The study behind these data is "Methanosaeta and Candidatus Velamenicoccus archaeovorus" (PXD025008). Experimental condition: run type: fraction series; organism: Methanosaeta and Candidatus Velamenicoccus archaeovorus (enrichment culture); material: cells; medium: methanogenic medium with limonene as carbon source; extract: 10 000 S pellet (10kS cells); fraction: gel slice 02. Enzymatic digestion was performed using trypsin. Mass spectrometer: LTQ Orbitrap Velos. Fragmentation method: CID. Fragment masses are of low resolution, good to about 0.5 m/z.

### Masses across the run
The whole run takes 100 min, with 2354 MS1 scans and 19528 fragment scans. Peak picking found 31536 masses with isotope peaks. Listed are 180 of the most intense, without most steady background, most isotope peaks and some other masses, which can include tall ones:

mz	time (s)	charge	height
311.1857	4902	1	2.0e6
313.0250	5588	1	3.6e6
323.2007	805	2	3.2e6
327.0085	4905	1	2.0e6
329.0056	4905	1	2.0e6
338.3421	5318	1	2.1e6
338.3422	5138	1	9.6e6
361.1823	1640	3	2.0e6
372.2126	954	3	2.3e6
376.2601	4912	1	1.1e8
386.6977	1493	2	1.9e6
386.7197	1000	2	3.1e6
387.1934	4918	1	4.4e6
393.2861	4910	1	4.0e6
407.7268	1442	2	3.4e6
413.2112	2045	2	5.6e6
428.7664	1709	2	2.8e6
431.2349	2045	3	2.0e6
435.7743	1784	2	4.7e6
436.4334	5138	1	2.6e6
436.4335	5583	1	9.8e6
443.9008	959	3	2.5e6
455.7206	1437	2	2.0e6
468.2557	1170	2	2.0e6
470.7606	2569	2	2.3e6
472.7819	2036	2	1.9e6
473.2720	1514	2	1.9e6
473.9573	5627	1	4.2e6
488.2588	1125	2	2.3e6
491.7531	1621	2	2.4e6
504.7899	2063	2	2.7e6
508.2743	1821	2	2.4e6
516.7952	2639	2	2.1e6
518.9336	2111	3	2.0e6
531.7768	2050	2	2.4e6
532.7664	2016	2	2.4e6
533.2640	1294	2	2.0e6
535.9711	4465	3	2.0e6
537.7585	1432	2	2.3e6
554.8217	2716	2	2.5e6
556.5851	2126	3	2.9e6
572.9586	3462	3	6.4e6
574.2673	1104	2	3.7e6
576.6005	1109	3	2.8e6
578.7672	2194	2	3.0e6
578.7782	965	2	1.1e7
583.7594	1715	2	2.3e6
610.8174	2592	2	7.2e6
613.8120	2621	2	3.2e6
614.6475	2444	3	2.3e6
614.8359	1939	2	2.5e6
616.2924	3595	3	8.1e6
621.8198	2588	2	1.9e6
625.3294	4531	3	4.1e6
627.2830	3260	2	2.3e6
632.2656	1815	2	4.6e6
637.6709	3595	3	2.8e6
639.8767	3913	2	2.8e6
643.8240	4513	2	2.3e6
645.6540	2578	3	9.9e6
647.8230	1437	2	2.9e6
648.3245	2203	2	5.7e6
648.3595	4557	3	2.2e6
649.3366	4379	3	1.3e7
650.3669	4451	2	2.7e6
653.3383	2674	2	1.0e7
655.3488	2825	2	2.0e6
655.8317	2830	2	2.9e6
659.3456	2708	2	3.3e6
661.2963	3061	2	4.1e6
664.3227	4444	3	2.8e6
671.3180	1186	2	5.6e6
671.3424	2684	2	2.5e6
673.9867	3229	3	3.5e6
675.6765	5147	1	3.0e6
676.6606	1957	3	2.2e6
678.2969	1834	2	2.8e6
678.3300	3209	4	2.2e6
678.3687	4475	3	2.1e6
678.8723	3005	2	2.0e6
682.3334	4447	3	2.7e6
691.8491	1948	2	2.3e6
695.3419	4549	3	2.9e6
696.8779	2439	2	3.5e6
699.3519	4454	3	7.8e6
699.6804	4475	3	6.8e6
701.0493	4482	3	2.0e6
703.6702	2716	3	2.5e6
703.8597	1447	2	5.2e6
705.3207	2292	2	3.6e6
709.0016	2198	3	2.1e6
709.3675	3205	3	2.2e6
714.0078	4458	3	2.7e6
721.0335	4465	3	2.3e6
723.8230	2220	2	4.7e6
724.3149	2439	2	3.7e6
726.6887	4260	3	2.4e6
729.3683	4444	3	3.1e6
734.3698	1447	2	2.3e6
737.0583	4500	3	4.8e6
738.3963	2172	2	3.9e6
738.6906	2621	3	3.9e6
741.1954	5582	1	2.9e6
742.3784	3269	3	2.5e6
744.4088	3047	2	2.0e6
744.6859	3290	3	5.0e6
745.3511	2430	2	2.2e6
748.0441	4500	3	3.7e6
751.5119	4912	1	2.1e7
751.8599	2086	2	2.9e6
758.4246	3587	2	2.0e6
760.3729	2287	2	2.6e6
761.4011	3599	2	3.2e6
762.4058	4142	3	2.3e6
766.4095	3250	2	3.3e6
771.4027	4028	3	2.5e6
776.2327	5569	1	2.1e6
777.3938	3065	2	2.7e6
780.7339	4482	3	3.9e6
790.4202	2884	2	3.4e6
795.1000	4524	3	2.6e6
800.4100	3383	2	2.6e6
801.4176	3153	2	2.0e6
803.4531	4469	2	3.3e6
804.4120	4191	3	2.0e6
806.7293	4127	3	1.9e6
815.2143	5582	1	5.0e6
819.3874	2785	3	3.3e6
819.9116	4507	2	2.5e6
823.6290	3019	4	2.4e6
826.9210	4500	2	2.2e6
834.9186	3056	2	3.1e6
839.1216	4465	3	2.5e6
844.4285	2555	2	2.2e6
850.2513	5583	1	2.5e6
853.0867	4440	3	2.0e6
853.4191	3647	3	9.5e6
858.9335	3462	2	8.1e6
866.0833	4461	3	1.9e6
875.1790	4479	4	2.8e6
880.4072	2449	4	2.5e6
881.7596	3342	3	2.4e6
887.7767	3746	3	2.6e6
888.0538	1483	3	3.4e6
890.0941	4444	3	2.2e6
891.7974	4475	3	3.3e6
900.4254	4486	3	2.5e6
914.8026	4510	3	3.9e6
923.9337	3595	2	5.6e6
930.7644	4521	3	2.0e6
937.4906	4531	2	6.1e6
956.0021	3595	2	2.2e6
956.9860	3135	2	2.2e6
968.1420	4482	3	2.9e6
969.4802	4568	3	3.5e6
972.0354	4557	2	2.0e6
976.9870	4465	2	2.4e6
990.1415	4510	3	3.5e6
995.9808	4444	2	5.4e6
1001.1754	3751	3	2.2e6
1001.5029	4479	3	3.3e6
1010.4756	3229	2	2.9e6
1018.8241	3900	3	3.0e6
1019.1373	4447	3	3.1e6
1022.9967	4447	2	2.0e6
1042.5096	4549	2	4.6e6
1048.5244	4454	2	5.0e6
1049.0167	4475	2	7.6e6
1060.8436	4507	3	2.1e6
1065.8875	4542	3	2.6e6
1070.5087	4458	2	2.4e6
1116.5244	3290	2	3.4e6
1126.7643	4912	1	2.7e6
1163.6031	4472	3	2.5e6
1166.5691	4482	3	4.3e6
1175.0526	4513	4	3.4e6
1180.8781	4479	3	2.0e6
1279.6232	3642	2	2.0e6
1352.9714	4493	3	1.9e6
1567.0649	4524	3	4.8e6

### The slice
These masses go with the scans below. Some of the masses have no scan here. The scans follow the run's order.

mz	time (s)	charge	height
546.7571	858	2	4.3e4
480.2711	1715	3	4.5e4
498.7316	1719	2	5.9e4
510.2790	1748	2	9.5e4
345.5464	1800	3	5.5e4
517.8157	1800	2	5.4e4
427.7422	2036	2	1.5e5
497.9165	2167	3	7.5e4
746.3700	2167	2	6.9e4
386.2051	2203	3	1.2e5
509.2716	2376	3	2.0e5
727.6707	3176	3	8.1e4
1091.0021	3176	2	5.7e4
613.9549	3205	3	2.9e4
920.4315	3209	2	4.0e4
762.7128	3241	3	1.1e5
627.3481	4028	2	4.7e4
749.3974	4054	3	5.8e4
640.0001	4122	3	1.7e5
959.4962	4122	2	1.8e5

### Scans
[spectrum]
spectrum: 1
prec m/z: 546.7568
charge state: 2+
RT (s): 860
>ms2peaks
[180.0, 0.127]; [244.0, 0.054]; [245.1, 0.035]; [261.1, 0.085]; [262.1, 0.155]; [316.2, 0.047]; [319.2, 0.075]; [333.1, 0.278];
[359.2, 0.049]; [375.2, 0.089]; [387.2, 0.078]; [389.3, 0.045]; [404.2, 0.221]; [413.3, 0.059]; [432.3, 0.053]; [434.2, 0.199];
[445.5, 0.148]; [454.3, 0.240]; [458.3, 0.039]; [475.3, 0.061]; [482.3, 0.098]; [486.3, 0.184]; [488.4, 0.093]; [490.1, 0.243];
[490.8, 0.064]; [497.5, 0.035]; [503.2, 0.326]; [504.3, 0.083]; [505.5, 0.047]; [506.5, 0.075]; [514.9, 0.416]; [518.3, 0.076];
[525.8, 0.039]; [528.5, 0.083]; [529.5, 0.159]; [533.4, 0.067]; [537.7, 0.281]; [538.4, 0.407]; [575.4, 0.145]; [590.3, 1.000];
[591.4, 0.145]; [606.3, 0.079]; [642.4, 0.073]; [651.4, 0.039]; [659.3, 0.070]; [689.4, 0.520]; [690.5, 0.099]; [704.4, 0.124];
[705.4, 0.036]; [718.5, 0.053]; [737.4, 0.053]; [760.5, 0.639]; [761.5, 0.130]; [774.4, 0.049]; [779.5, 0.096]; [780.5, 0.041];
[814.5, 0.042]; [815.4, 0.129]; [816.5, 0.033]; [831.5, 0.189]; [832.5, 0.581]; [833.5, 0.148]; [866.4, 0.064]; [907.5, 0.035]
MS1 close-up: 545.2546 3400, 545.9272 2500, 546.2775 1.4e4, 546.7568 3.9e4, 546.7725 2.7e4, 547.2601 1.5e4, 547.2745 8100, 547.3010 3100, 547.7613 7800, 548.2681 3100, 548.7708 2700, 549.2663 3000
ID: M[+15.9949]NAAVGVDGSR [0.99]
Identified fragments: 262.1 b(2)+ or y(2)+ | 316.2 b(3)-NH3+ | 319.2 y(3)+ | 333.1 b(3)+ | 387.2 b(4)-NH3+ | 404.2 b(4)+ | 434.2 y(4)+ | 475.3 a(5)+ | 486.3 b(5)-NH3+ | 503.2 b(5)+ | 504.3 b(5)+ isotope | 533.4 y(5)+ | 537.7 precursor-H2O++ | 590.3 y(6)+ | 591.4 y(6)+ isotope | 642.4 b(7)-NH3+ | 659.3 b(7)+ | 689.4 y(7)+ | 690.5 y(7)+ isotope | 760.5 y(8)+ | 761.5 y(8)+ isotope | 774.4 b(8)+ | 831.5 y(9)+

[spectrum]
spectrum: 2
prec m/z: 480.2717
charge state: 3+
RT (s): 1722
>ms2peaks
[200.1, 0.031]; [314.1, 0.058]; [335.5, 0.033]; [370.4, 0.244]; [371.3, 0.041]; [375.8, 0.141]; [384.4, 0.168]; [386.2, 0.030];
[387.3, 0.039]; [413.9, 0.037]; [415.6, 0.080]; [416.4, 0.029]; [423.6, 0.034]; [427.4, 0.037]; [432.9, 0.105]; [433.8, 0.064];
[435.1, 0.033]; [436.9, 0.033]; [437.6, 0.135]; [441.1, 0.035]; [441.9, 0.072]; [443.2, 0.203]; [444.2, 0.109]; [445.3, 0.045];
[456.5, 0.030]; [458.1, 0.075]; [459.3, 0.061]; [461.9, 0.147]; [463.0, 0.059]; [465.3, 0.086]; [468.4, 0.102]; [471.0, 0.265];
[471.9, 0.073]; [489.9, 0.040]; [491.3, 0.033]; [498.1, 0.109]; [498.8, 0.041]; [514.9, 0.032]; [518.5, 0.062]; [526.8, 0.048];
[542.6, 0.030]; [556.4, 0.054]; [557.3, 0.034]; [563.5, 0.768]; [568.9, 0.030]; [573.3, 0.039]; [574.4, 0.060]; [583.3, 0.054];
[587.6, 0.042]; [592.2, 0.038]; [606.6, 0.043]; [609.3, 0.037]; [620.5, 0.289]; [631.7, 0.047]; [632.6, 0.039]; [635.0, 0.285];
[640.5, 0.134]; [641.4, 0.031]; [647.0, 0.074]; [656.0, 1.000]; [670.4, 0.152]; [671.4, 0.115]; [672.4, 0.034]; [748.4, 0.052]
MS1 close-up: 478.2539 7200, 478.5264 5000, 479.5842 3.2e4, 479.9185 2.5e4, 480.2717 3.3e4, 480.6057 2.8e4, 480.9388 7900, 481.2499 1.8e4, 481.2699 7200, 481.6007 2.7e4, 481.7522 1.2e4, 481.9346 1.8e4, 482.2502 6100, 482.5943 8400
ID: GAANPVVKEDALVR [0.99]
Identified fragments: 200.1 b(3)+ | 314.1 b(4)+ | 387.3 y(3)+ | 415.6 y(7)++ | 437.6 y(12)+++ | 465.3 y(8)++ | 563.5 y(10)++ | 573.3 y(5)+ | 609.3 b(7)+ | 620.5 y(11)++ | 656.0 y(12)++

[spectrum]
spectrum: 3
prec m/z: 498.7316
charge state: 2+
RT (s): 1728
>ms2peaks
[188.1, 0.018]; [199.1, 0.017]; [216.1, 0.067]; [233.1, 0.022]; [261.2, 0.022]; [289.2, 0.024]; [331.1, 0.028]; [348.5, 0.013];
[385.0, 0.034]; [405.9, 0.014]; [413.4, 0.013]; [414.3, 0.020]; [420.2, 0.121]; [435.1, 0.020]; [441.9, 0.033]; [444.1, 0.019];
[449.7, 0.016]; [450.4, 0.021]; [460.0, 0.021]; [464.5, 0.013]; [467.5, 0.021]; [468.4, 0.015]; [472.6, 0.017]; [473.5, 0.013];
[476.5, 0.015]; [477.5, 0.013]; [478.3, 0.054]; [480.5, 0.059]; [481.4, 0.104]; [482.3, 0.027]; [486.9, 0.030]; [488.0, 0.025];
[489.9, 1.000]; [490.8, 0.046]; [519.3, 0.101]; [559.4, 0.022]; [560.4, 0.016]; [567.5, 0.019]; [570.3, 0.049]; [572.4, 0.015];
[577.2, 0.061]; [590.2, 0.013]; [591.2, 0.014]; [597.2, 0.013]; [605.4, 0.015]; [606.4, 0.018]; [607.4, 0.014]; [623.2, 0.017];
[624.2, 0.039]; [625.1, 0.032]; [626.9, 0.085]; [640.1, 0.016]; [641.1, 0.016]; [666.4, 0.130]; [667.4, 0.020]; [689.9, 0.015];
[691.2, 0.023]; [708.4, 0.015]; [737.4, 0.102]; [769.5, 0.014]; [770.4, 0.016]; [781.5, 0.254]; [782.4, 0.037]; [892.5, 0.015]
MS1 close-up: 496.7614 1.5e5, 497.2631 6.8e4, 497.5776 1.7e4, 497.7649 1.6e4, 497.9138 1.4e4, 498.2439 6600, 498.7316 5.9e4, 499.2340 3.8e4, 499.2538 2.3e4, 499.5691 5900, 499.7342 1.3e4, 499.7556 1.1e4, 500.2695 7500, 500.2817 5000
ID: NTDFVMNR [0.99]
Identified fragments: 216.1 b(2)+ | 289.2 y(2)+ | 331.1 b(3)+ | 420.2 y(3)+ | 441.9 y(7)++ | 478.3 b(4)+ | 489.9 precursor-H2O++ | 519.3 y(4)+ | 559.4 b(5)-H2O+ | 577.2 b(5)+ | 666.4 y(5)+ | 667.4 y(5)+ isotope | 691.2 b(6)-NH3+ | 781.5 y(6)+ | 782.4 y(6)+ isotope

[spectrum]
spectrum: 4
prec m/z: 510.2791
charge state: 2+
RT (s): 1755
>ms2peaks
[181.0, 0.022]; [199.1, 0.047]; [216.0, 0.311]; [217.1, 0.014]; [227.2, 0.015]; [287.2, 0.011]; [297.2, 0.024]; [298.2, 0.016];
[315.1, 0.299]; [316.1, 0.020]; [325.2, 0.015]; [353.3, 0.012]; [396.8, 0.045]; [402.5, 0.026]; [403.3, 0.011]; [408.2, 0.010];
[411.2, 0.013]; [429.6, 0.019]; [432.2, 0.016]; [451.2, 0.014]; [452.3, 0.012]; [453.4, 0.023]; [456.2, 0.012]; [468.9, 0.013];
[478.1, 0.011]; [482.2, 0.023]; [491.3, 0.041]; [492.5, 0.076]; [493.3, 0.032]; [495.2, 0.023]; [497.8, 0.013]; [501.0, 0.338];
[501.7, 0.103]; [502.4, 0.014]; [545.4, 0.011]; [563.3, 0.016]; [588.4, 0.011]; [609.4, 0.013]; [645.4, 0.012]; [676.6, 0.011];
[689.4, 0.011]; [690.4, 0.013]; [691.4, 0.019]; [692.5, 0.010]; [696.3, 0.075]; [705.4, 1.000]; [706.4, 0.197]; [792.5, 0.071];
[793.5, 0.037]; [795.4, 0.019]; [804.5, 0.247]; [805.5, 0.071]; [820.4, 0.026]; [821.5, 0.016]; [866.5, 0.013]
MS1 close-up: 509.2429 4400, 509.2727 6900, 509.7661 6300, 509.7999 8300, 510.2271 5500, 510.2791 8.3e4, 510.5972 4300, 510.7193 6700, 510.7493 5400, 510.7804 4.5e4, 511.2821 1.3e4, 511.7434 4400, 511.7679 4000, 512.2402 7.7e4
ID: SQVPISNFK [0.90]
Identified fragments: 199.1 b(2)-NH3+ | 216.0 b(2)+ | 297.2 b(3)-H2O+ | 315.1 b(3)+ | 495.2 y(4)+ | 501.0 precursor-H2O++ | 705.4 y(6)+ | 706.4 y(6)+ isotope | 804.5 y(7)+ | 805.5 y(7)+ isotope

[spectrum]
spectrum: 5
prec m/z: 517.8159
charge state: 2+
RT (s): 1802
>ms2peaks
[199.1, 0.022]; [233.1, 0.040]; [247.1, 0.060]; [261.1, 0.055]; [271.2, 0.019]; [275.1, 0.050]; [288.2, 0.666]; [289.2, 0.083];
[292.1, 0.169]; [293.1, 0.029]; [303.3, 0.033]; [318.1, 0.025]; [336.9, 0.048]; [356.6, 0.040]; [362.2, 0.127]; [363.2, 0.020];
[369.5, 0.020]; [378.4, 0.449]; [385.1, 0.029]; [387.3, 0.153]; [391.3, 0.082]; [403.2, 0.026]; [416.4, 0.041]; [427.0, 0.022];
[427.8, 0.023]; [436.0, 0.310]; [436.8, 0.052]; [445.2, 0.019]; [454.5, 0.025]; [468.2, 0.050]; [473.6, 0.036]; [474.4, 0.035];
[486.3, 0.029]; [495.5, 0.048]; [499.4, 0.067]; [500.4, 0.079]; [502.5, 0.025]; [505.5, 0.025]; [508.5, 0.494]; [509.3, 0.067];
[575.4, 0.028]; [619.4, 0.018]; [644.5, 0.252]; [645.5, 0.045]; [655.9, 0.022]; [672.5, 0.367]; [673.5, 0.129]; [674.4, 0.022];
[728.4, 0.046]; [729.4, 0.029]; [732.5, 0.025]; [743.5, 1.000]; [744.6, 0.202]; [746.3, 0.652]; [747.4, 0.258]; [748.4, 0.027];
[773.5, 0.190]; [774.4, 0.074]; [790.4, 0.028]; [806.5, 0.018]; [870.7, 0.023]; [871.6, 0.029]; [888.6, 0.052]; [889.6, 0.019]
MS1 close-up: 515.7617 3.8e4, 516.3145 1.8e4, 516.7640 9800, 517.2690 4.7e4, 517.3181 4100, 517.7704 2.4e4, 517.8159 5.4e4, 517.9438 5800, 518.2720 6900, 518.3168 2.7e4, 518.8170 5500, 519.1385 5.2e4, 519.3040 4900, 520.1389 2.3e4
ID: YKVEVIGVK [0.99]
Identified fragments: 292.1 b(2)+ | 303.3 y(3)+ | 391.3 b(3)+ | 416.4 y(4)+ | 508.5 precursor-H2O++ | 619.4 b(5)+ | 644.5 y(6)+ | 645.5 y(6)+ isotope | 732.5 b(6)+ | 743.5 y(7)+ | 744.6 y(7)+ isotope | 888.6 b(8)+ | 889.6 b(8)+ isotope

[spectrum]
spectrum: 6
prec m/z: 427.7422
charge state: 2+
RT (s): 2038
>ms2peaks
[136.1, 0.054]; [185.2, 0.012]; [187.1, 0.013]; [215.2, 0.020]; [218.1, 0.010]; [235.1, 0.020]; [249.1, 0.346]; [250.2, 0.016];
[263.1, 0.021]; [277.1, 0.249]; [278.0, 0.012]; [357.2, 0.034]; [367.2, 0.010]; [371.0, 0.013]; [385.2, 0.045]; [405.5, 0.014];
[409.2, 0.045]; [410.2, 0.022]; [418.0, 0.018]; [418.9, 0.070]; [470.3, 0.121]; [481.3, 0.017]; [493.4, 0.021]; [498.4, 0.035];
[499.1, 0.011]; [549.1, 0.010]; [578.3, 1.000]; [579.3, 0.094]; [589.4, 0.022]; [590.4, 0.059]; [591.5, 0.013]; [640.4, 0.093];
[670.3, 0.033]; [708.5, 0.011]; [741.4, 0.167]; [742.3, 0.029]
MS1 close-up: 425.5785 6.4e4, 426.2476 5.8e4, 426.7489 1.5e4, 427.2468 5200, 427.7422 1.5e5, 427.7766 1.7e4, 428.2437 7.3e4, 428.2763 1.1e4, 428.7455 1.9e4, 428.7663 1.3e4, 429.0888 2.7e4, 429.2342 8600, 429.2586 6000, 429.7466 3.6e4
ID: IYFNVAK [0.55]
Identified fragments: 136.1 imm Y | 249.1 a(2)+ | 277.1 b(2)+ | 418.9 precursor-H2O++ | 578.3 y(5)+ | 579.3 y(5)+ isotope | 741.4 y(6)+ | 742.3 y(6)+ isotope

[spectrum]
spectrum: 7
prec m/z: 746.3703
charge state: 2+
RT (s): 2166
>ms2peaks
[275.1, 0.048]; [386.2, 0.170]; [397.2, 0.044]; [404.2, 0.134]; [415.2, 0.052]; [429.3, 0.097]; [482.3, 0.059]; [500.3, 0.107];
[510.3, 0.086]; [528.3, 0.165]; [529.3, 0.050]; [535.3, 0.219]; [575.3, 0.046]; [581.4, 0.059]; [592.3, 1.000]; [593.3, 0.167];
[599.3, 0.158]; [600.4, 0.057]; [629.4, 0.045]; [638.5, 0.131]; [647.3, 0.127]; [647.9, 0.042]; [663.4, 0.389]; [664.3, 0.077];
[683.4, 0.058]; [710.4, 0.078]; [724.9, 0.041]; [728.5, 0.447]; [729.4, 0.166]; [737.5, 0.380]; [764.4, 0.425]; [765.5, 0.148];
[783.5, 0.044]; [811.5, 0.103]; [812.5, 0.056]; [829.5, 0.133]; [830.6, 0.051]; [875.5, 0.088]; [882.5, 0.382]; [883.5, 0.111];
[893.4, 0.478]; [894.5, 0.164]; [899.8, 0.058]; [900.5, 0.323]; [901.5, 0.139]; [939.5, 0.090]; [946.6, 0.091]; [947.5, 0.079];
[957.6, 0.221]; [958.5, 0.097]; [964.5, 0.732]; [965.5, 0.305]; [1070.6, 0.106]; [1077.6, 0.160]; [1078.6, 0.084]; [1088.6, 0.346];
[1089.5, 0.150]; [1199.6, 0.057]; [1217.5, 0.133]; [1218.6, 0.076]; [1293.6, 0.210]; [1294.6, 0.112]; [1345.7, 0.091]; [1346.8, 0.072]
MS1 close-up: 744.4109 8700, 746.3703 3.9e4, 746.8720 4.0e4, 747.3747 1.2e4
ID: VVSEIAETAGMEQK [0.99]
Identified fragments: 275.1 y(2)+ | 386.2 y(3)-H2O+ | 397.2 b(4)-H2O+ | 404.2 y(3)+ | 415.2 b(4)+ | 500.3 a(5)+ | 510.3 b(5)-H2O+ | 528.3 b(5)+ | 529.3 b(5)+ isotope | 535.3 y(4)+ | 575.3 y(5)-NH3+ | 581.4 b(6)-H2O+ | 592.3 y(5)+ | 593.3 y(5)+ isotope | 599.3 b(6)+ | 600.4 b(6)+ isotope | 638.5 y(12)-H2O++ | 647.3 y(12)++ | 663.4 y(6)+ | 664.3 y(6)+ isotope | 710.4 b(7)-H2O+ | 728.5 b(7)+ | 729.4 b(7)+ isotope | 737.5 precursor-H2O++ | 764.4 y(7)+ | 765.5 y(7)+ isotope | 811.5 b(8)-H2O+ | 829.5 b(8)+ | 830.6 b(8)+ isotope | 875.5 y(8)-H2O+ | 882.5 b(9)-H2O+ | 883.5 b(9)-H2O+ isotope | 893.4 y(8)+ | 894.5 y(8)+ isotope | 900.5 b(9)+ | 901.5 b(9)+ isotope | 939.5 b(10)-H2O+ | 946.6 y(9)-H2O+ | 957.6 b(10)+ | 958.5 b(10)+ isotope | 964.5 y(9)+ | 965.5 y(9)+ isotope | 1070.6 b(11)-H2O+ | 1077.6 y(10)+ | 1078.6 y(10)+ isotope | 1088.6 b(11)+ | 1089.5 b(11)+ isotope | 1199.6 b(12)-H2O+ | 1217.5 b(12)+ | 1218.6 b(12)+ isotope | 1293.6 y(12)+ | 1294.6 y(12)+ isotope | 1345.7 b(13)+ | 1346.8 b(13)+ isotope

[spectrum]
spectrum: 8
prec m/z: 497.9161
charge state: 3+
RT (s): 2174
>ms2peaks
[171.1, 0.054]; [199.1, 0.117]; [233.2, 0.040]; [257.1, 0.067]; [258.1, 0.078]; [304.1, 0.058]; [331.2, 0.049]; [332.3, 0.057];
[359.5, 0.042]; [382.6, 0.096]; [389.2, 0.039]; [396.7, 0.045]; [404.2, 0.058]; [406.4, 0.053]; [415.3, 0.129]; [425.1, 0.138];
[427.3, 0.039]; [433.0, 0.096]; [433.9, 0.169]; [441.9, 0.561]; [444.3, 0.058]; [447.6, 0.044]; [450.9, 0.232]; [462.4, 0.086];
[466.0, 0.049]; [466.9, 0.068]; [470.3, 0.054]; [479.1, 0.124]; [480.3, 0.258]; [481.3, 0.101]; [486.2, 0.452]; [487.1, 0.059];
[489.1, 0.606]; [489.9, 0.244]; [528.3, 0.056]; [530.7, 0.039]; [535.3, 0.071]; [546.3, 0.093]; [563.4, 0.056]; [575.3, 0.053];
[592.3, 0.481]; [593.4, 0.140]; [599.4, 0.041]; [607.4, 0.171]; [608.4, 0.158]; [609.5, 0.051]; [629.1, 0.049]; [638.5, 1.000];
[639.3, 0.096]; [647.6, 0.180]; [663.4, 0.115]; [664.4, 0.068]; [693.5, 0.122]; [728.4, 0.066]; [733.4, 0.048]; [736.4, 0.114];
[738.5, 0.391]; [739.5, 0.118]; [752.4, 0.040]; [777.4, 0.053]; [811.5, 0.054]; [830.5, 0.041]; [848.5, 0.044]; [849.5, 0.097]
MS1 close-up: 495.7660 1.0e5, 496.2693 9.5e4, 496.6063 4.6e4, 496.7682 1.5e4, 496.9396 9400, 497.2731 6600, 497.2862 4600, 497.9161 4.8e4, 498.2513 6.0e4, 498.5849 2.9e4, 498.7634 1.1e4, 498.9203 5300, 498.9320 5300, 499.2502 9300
Same neutral mass as scan 7, in a different charge state and at about the same time. The peaks in common include scan 7's b(5)+, b(6)+, b(7)+, y(3)+, y(4)+, y(5)+, y(6)+ and y(12)++.
ID: VVSEIAETAGMEQK [0.99]
Identified fragments: 171.1 a(2)+ | 199.1 b(2)+ | 382.6 y(7)++ | 404.2 y(3)+ | 415.3 b(4)+ or b(8)++ | 441.9 b(9)-H2O++ | 450.9 b(9)++ | 479.1 b(10)++ | 528.3 b(5)+ | 535.3 y(4)+ | 575.3 y(5)-NH3+ | 592.3 y(5)+ | 593.4 y(5)+ isotope | 599.4 b(6)+ | 638.5 y(12)-H2O++ | 647.6 y(12)++ | 663.4 y(6)+ | 728.4 b(7)+

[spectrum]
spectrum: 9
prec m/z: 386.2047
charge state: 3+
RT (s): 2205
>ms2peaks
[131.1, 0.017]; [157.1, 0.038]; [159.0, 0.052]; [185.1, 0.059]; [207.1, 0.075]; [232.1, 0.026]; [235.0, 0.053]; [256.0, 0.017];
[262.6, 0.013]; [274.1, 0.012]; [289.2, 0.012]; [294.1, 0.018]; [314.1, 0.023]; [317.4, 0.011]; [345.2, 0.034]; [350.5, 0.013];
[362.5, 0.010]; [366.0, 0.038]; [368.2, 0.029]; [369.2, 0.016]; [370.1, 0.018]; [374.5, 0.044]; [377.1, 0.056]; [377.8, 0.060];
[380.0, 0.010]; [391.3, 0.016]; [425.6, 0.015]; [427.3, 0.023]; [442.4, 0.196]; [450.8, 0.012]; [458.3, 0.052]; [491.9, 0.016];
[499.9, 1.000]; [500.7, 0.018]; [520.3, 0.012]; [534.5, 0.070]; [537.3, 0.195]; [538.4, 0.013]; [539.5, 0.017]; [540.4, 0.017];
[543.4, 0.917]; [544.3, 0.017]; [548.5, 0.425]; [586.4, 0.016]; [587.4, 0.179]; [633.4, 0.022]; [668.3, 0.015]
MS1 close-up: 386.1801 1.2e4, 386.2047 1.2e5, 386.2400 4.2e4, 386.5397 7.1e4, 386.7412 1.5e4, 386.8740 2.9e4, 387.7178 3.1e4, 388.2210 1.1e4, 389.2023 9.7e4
ID: ASDIHIEPFK [0.99]
Identified fragments: 159.0 b(2)+ | 442.4 y(7)++ | 499.9 y(8)++ | 543.4 y(9)++ | 633.4 y(5)+

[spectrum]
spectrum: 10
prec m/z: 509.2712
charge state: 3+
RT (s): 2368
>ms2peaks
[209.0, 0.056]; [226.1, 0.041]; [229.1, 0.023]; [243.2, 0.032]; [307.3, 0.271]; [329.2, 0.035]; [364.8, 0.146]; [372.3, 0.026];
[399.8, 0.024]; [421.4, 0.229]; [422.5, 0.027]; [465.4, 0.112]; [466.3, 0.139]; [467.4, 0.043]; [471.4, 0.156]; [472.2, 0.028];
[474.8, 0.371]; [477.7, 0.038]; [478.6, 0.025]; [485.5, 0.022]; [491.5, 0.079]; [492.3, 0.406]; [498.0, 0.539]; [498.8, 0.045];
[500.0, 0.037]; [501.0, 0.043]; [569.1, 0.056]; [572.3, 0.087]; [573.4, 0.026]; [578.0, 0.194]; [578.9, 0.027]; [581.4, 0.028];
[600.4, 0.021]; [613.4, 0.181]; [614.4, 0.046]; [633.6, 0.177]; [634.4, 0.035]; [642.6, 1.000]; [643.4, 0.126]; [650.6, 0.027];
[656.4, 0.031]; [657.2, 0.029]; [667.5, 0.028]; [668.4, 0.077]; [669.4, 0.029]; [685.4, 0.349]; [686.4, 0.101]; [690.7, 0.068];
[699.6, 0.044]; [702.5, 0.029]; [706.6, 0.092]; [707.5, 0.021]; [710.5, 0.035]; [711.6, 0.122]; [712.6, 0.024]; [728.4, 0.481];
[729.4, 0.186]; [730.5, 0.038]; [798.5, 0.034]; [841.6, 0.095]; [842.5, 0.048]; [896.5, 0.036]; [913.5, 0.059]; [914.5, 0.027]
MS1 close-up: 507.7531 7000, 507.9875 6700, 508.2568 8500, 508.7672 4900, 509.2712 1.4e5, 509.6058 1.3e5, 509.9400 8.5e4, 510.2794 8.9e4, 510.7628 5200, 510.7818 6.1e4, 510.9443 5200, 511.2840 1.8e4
ID: NKEEALIDFYRK [0.99]
Identified fragments: 243.2 b(2)+ | 307.3 y(4)++ | 364.8 y(5)++ | 372.3 b(3)+ | 399.8 b(7)++ | 421.4 y(6)++ | 466.3 y(3)+ | 467.4 y(3)+ isotope | 471.4 y(11)+++ | 572.3 b(5)+ | 573.4 b(5)+ isotope | 578.0 y(9)++ | 613.4 y(4)+ | 614.4 y(4)+ isotope | 633.6 y(10)-H2O++ | 642.6 y(10)++ | 685.4 b(6)+ | 686.4 b(6)+ isotope | 706.6 y(11)++ | 728.4 y(5)+ | 729.4 y(5)+ isotope | 798.5 b(7)+ | 841.6 y(6)+ | 842.5 y(6)+ isotope | 913.5 b(8)+ | 914.5 b(8)+ isotope

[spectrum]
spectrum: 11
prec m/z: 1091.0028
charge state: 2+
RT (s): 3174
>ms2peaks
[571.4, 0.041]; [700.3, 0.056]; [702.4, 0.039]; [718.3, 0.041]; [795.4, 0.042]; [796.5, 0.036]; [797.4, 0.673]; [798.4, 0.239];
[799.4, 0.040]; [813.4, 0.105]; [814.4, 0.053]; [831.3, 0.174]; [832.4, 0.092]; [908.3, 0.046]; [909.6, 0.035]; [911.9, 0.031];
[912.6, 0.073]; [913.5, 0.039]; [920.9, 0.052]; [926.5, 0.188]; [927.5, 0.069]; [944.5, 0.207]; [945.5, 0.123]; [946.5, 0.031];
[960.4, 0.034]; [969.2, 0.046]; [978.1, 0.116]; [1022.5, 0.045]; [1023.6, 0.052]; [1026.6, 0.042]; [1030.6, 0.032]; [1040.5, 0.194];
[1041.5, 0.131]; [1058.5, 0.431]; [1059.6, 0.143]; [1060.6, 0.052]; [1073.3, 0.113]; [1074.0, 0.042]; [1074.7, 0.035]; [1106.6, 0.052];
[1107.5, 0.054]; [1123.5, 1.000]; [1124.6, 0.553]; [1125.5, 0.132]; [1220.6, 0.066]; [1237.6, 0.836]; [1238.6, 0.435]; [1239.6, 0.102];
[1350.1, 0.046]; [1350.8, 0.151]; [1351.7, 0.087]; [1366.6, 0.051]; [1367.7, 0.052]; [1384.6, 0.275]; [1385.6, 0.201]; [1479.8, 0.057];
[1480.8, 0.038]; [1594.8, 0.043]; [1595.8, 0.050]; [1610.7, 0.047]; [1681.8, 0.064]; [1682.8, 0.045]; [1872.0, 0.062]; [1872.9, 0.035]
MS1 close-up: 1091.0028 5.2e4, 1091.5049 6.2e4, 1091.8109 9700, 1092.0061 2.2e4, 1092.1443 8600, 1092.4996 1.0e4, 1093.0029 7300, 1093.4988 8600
ID: LIDGTSDEINPNDPENFYK [0.99]
Identified fragments: 571.4 y(4)+ | 700.3 y(5)+ | 702.4 b(7)+ | 797.4 y(6)+ | 798.4 y(6)+ isotope | 813.4 b(8)-H2O+ | 831.3 b(8)+ | 832.4 b(8)+ isotope | 926.5 b(9)-H2O+ | 927.5 b(9)-H2O+ isotope | 944.5 b(9)+ | 945.5 b(9)+ isotope | 978.1 y(17)++ | 1026.6 y(8)+ | 1040.5 b(10)-H2O+ | 1041.5 b(10)-H2O+ isotope | 1058.5 b(10)+ | 1059.6 b(10)+ isotope | 1106.6 y(9)-NH3+ | 1123.5 y(9)+ | 1124.6 y(9)+ isotope | 1237.6 y(10)+ | 1238.6 y(10)+ isotope | 1350.8 y(11)+ | 1351.7 y(11)+ isotope | 1366.6 b(13)-H2O+ | 1367.7 b(13)-NH3+ | 1384.6 b(13)+ | 1385.6 b(13)+ isotope | 1479.8 y(12)+ | 1480.8 y(12)+ isotope | 1594.8 y(13)+ | 1595.8 y(13)+ isotope | 1610.7 b(15)+ | 1681.8 y(14)+ | 1682.8 y(14)+ isotope

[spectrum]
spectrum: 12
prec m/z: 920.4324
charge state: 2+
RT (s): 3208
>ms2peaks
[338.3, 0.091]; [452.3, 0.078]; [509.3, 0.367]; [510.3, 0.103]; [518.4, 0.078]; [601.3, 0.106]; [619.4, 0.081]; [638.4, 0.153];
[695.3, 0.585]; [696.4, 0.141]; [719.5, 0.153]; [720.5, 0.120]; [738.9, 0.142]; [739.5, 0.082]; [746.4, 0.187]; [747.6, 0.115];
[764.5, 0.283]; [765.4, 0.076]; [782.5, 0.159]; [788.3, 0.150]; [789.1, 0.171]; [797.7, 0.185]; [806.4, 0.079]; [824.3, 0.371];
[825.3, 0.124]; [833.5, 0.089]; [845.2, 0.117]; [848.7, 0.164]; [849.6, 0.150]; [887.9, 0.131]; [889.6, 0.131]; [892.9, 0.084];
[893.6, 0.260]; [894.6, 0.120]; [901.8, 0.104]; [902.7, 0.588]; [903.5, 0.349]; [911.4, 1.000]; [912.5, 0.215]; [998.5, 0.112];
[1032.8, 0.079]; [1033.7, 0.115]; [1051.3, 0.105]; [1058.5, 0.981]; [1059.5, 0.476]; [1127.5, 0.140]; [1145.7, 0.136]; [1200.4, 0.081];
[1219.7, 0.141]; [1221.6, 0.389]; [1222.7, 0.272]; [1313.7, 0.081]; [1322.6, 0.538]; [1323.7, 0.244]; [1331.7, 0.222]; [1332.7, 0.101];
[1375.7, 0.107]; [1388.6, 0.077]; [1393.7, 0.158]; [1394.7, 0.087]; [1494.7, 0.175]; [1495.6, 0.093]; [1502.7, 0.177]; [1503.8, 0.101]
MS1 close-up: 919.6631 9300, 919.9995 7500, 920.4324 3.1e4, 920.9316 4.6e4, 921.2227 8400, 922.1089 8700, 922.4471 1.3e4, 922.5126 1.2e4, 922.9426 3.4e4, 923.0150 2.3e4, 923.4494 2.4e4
ID: FVVTATYFSEGEGNYR [0.99]
Identified fragments: 338.3 y(2)+ | 452.3 y(3)+ | 509.3 y(4)+ | 510.3 y(4)+ isotope | 518.4 b(5)+ | 601.3 b(6)-H2O+ | 619.4 b(6)+ | 638.4 y(5)+ | 695.3 y(6)+ | 696.4 y(6)+ isotope | 764.5 b(7)-H2O+ | 782.5 b(7)+ | 797.7 y(14)++ | 806.4 y(7)-H2O+ | 824.3 y(7)+ | 825.3 y(7)+ isotope | 911.4 y(8)+ | 912.5 y(8)+ isotope | 998.5 b(9)-H2O+ | 1058.5 y(9)+ | 1059.5 y(9)+ isotope | 1127.5 b(10)-H2O+ | 1145.7 b(10)+ | 1221.6 y(10)+ | 1222.7 y(10)+ isotope | 1313.7 b(12)-H2O+ | 1322.6 y(11)+ | 1323.7 y(11)+ isotope | 1331.7 b(12)+ | 1332.7 b(12)+ isotope | 1388.6 b(13)+ | 1393.7 y(12)+ | 1394.7 y(12)+ isotope | 1494.7 y(13)+ | 1495.6 y(13)+ isotope | 1502.7 b(14)+ | 1503.8 b(14)+ isotope

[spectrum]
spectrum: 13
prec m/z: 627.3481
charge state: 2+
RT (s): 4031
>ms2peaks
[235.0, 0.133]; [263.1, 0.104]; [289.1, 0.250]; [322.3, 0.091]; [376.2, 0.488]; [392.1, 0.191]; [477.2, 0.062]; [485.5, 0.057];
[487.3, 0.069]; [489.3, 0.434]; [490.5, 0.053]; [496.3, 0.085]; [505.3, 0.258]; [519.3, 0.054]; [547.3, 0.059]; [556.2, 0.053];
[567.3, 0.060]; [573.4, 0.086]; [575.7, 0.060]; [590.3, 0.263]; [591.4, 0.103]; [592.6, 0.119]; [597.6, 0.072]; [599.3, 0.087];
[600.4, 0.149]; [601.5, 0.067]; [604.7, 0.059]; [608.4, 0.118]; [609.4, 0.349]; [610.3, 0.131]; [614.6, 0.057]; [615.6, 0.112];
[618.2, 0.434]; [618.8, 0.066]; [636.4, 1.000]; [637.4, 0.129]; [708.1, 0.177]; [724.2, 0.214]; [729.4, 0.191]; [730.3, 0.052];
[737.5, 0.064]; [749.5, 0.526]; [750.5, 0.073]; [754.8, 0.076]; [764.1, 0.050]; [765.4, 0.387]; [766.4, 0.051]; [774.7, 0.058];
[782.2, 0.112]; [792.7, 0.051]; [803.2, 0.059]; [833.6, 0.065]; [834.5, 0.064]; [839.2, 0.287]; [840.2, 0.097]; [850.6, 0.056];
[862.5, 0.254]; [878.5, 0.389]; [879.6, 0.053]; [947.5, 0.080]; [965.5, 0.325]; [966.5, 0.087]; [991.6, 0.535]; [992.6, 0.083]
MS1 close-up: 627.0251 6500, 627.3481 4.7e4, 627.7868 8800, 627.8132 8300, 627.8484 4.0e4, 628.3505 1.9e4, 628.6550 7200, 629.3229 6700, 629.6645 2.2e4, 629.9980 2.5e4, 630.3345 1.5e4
ID: YVELLFLSGGR [0.99]
Identified fragments: 235.0 a(2)+ | 263.1 b(2)+ | 289.1 y(3)+ | 376.2 y(4)+ | 392.1 b(3)+ | 477.2 a(4)+ | 487.3 b(4)-H2O+ | 489.3 y(5)+ | 496.3 y(9)++ | 505.3 b(4)+ | 600.4 b(5)-H2O+ | 601.5 b(5)-H2O+ isotope | 618.2 precursor-H2O++ | 636.4 y(6)+ | 637.4 y(6)+ isotope | 737.5 a(6)+ | 749.5 y(7)+ | 750.5 y(7)+ isotope | 765.4 b(6)+ | 766.4 b(6)+ isotope | 850.6 a(7)+ | 862.5 y(8)+ | 878.5 b(7)+ | 879.6 b(7)+ isotope | 947.5 b(8)-H2O+ | 965.5 b(8)+ | 966.5 b(8)+ isotope | 991.6 y(9)+ | 992.6 y(9)+ isotope

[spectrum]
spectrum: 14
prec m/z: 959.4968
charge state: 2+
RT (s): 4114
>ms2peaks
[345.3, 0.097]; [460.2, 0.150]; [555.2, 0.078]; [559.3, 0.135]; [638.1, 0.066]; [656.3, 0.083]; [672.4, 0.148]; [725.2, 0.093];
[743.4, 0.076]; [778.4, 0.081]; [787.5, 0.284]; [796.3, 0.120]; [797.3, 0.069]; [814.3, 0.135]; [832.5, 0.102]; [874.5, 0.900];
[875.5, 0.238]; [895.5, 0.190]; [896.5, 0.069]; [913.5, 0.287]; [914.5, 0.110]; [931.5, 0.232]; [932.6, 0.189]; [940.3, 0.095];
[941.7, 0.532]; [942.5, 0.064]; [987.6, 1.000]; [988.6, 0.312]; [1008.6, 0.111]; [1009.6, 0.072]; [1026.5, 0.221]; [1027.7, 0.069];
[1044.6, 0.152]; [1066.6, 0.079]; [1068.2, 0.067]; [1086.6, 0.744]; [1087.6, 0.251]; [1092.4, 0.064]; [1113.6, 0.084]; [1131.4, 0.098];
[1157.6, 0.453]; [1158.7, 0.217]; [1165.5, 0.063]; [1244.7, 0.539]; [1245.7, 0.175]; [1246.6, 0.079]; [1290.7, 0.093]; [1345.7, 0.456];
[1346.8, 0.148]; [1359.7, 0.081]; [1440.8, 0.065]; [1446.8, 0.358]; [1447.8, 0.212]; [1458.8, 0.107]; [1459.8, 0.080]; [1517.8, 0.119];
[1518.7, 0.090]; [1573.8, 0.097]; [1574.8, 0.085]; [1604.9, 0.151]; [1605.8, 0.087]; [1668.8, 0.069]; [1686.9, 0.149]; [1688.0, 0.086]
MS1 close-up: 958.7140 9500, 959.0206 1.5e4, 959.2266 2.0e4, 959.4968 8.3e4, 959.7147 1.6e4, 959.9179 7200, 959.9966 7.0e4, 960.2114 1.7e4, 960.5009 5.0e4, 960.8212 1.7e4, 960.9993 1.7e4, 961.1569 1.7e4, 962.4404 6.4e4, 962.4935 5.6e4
ID: GAGQSATTSAVISDIVDLGR [0.99]
Identified fragments: 345.3 y(3)+ | 460.2 y(4)+ | 555.2 b(7)-H2O+ | 559.3 y(5)+ | 656.3 b(8)-H2O+ | 672.4 y(6)+ | 743.4 b(9)-H2O+ | 787.5 y(7)+ | 814.3 b(10)-H2O+ | 832.5 b(10)+ | 874.5 y(8)+ | 875.5 y(8)+ isotope | 895.5 y(18)++ | 913.5 b(11)-H2O+ | 914.5 b(11)-H2O+ isotope | 931.5 b(11)+ | 987.6 y(9)+ | 988.6 y(9)+ isotope | 1026.5 b(12)-H2O+ | 1044.6 b(12)+ | 1086.6 y(10)+ | 1087.6 y(10)+ isotope | 1113.6 b(13)-H2O+ | 1157.6 y(11)+ | 1158.7 y(11)+ isotope | 1244.7 y(12)+ | 1245.7 y(12)+ isotope | 1246.6 b(14)+ | 1345.7 y(13)+ | 1346.8 y(13)+ isotope | 1359.7 b(15)+ | 1440.8 b(16)-H2O+ | 1446.8 y(14)+ | 1447.8 y(14)+ isotope | 1458.8 b(16)+ | 1459.8 b(16)+ isotope | 1517.8 y(15)+ | 1518.7 y(15)+ isotope | 1573.8 b(17)+ | 1574.8 b(17)+ isotope | 1604.9 y(16)+ | 1605.8 y(16)+ isotope | 1668.8 b(18)-H2O+ | 1686.9 b(18)+ | 1688.0 b(18)+ isotope

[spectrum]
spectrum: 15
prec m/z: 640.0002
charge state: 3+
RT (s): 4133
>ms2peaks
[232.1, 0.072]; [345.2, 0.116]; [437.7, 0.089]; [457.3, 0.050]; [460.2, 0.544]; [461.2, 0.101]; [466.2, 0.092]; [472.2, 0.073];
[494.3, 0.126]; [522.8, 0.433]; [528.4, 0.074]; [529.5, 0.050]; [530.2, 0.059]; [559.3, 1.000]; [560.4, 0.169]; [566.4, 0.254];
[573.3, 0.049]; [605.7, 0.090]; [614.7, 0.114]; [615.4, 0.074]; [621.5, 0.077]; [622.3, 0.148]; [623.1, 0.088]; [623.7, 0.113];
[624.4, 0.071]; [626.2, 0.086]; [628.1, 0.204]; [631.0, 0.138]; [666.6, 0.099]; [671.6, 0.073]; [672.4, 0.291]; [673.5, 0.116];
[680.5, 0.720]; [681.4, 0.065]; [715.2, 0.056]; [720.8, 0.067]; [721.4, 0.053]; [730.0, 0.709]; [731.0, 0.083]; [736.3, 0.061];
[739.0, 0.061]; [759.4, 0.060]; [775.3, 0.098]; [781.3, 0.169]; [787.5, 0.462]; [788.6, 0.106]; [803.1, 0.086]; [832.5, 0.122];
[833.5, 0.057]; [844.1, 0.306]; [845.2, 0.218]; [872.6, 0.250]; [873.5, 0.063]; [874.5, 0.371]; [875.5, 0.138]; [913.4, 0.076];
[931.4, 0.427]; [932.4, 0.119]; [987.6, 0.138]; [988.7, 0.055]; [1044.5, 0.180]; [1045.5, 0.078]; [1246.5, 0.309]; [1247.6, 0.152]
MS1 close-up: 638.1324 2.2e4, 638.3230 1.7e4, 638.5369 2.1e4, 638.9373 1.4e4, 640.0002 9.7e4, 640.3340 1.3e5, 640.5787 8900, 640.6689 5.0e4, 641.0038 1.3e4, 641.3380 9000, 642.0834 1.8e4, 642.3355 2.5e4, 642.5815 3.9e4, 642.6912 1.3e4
Same neutral mass as scan 14, at another charge and at about the same time. The peaks in common include that scan's b(14)+, y(3)+, y(4)+, y(5)+, y(6)+, y(7)+, y(8)+ and y(9)+.
ID: GAGQSATTSAVISDIVDLGR [0.99]
Identified fragments: 232.1 y(2)+ | 345.2 y(3)+ | 437.7 y(8)++ | 457.3 b(11)-H2O++ | 460.2 y(4)+ | 461.2 y(4)+ isotope | 466.2 b(11)++ | 472.2 b(6)+ | 494.3 y(9)++ | 522.8 b(12)++ | 559.3 y(5)+ | 560.4 y(5)+ isotope | 566.4 b(13)++ | 573.3 b(7)+ | 623.7 b(14)++ | 671.6 b(15)-H2O++ | 672.4 y(6)+ | 680.5 b(15)++ | 720.8 b(16)-H2O++ | 730.0 b(16)++ | 759.4 y(15)++ | 787.5 y(7)+ | 788.6 y(7)+ isotope | 803.1 y(16)++ | 832.5 b(10)+ | 833.5 b(10)+ isotope | 844.1 b(18)++ | 872.6 b(19)++ | 874.5 y(8)+ | 875.5 y(8)+ isotope | 913.4 b(11)-H2O+ | 931.4 b(11)+ | 932.4 b(11)+ isotope | 987.6 y(9)+ | 988.7 y(9)+ isotope | 1044.5 b(12)+ | 1045.5 b(12)+ isotope | 1246.5 b(14)+ | 1247.6 b(14)+ isotope

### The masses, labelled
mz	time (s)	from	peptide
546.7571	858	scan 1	M[+15.9949]NAAVGVDGSR
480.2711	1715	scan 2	GAANPVVKEDALVR
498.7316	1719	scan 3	NTDFVMNR
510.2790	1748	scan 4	SQVPISNFK
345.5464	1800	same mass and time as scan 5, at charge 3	YKVEVIGVK
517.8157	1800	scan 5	YKVEVIGVK
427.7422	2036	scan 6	IYFNVAK (uncertain)
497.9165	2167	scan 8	VVSEIAETAGMEQK
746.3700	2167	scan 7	VVSEIAETAGMEQK
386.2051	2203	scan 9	ASDIHIEPFK
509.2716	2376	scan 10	NKEEALIDFYRK
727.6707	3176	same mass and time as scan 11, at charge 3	LIDGTSDEINPNDPENFYK
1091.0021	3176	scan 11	LIDGTSDEINPNDPENFYK
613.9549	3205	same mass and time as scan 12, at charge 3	FVVTATYFSEGEGNYR
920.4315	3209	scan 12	FVVTATYFSEGEGNYR
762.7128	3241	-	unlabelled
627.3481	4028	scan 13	YVELLFLSGGR
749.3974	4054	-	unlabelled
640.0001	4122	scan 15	GAGQSATTSAVISDIVDLGR
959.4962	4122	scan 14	GAGQSATTSAVISDIVDLGR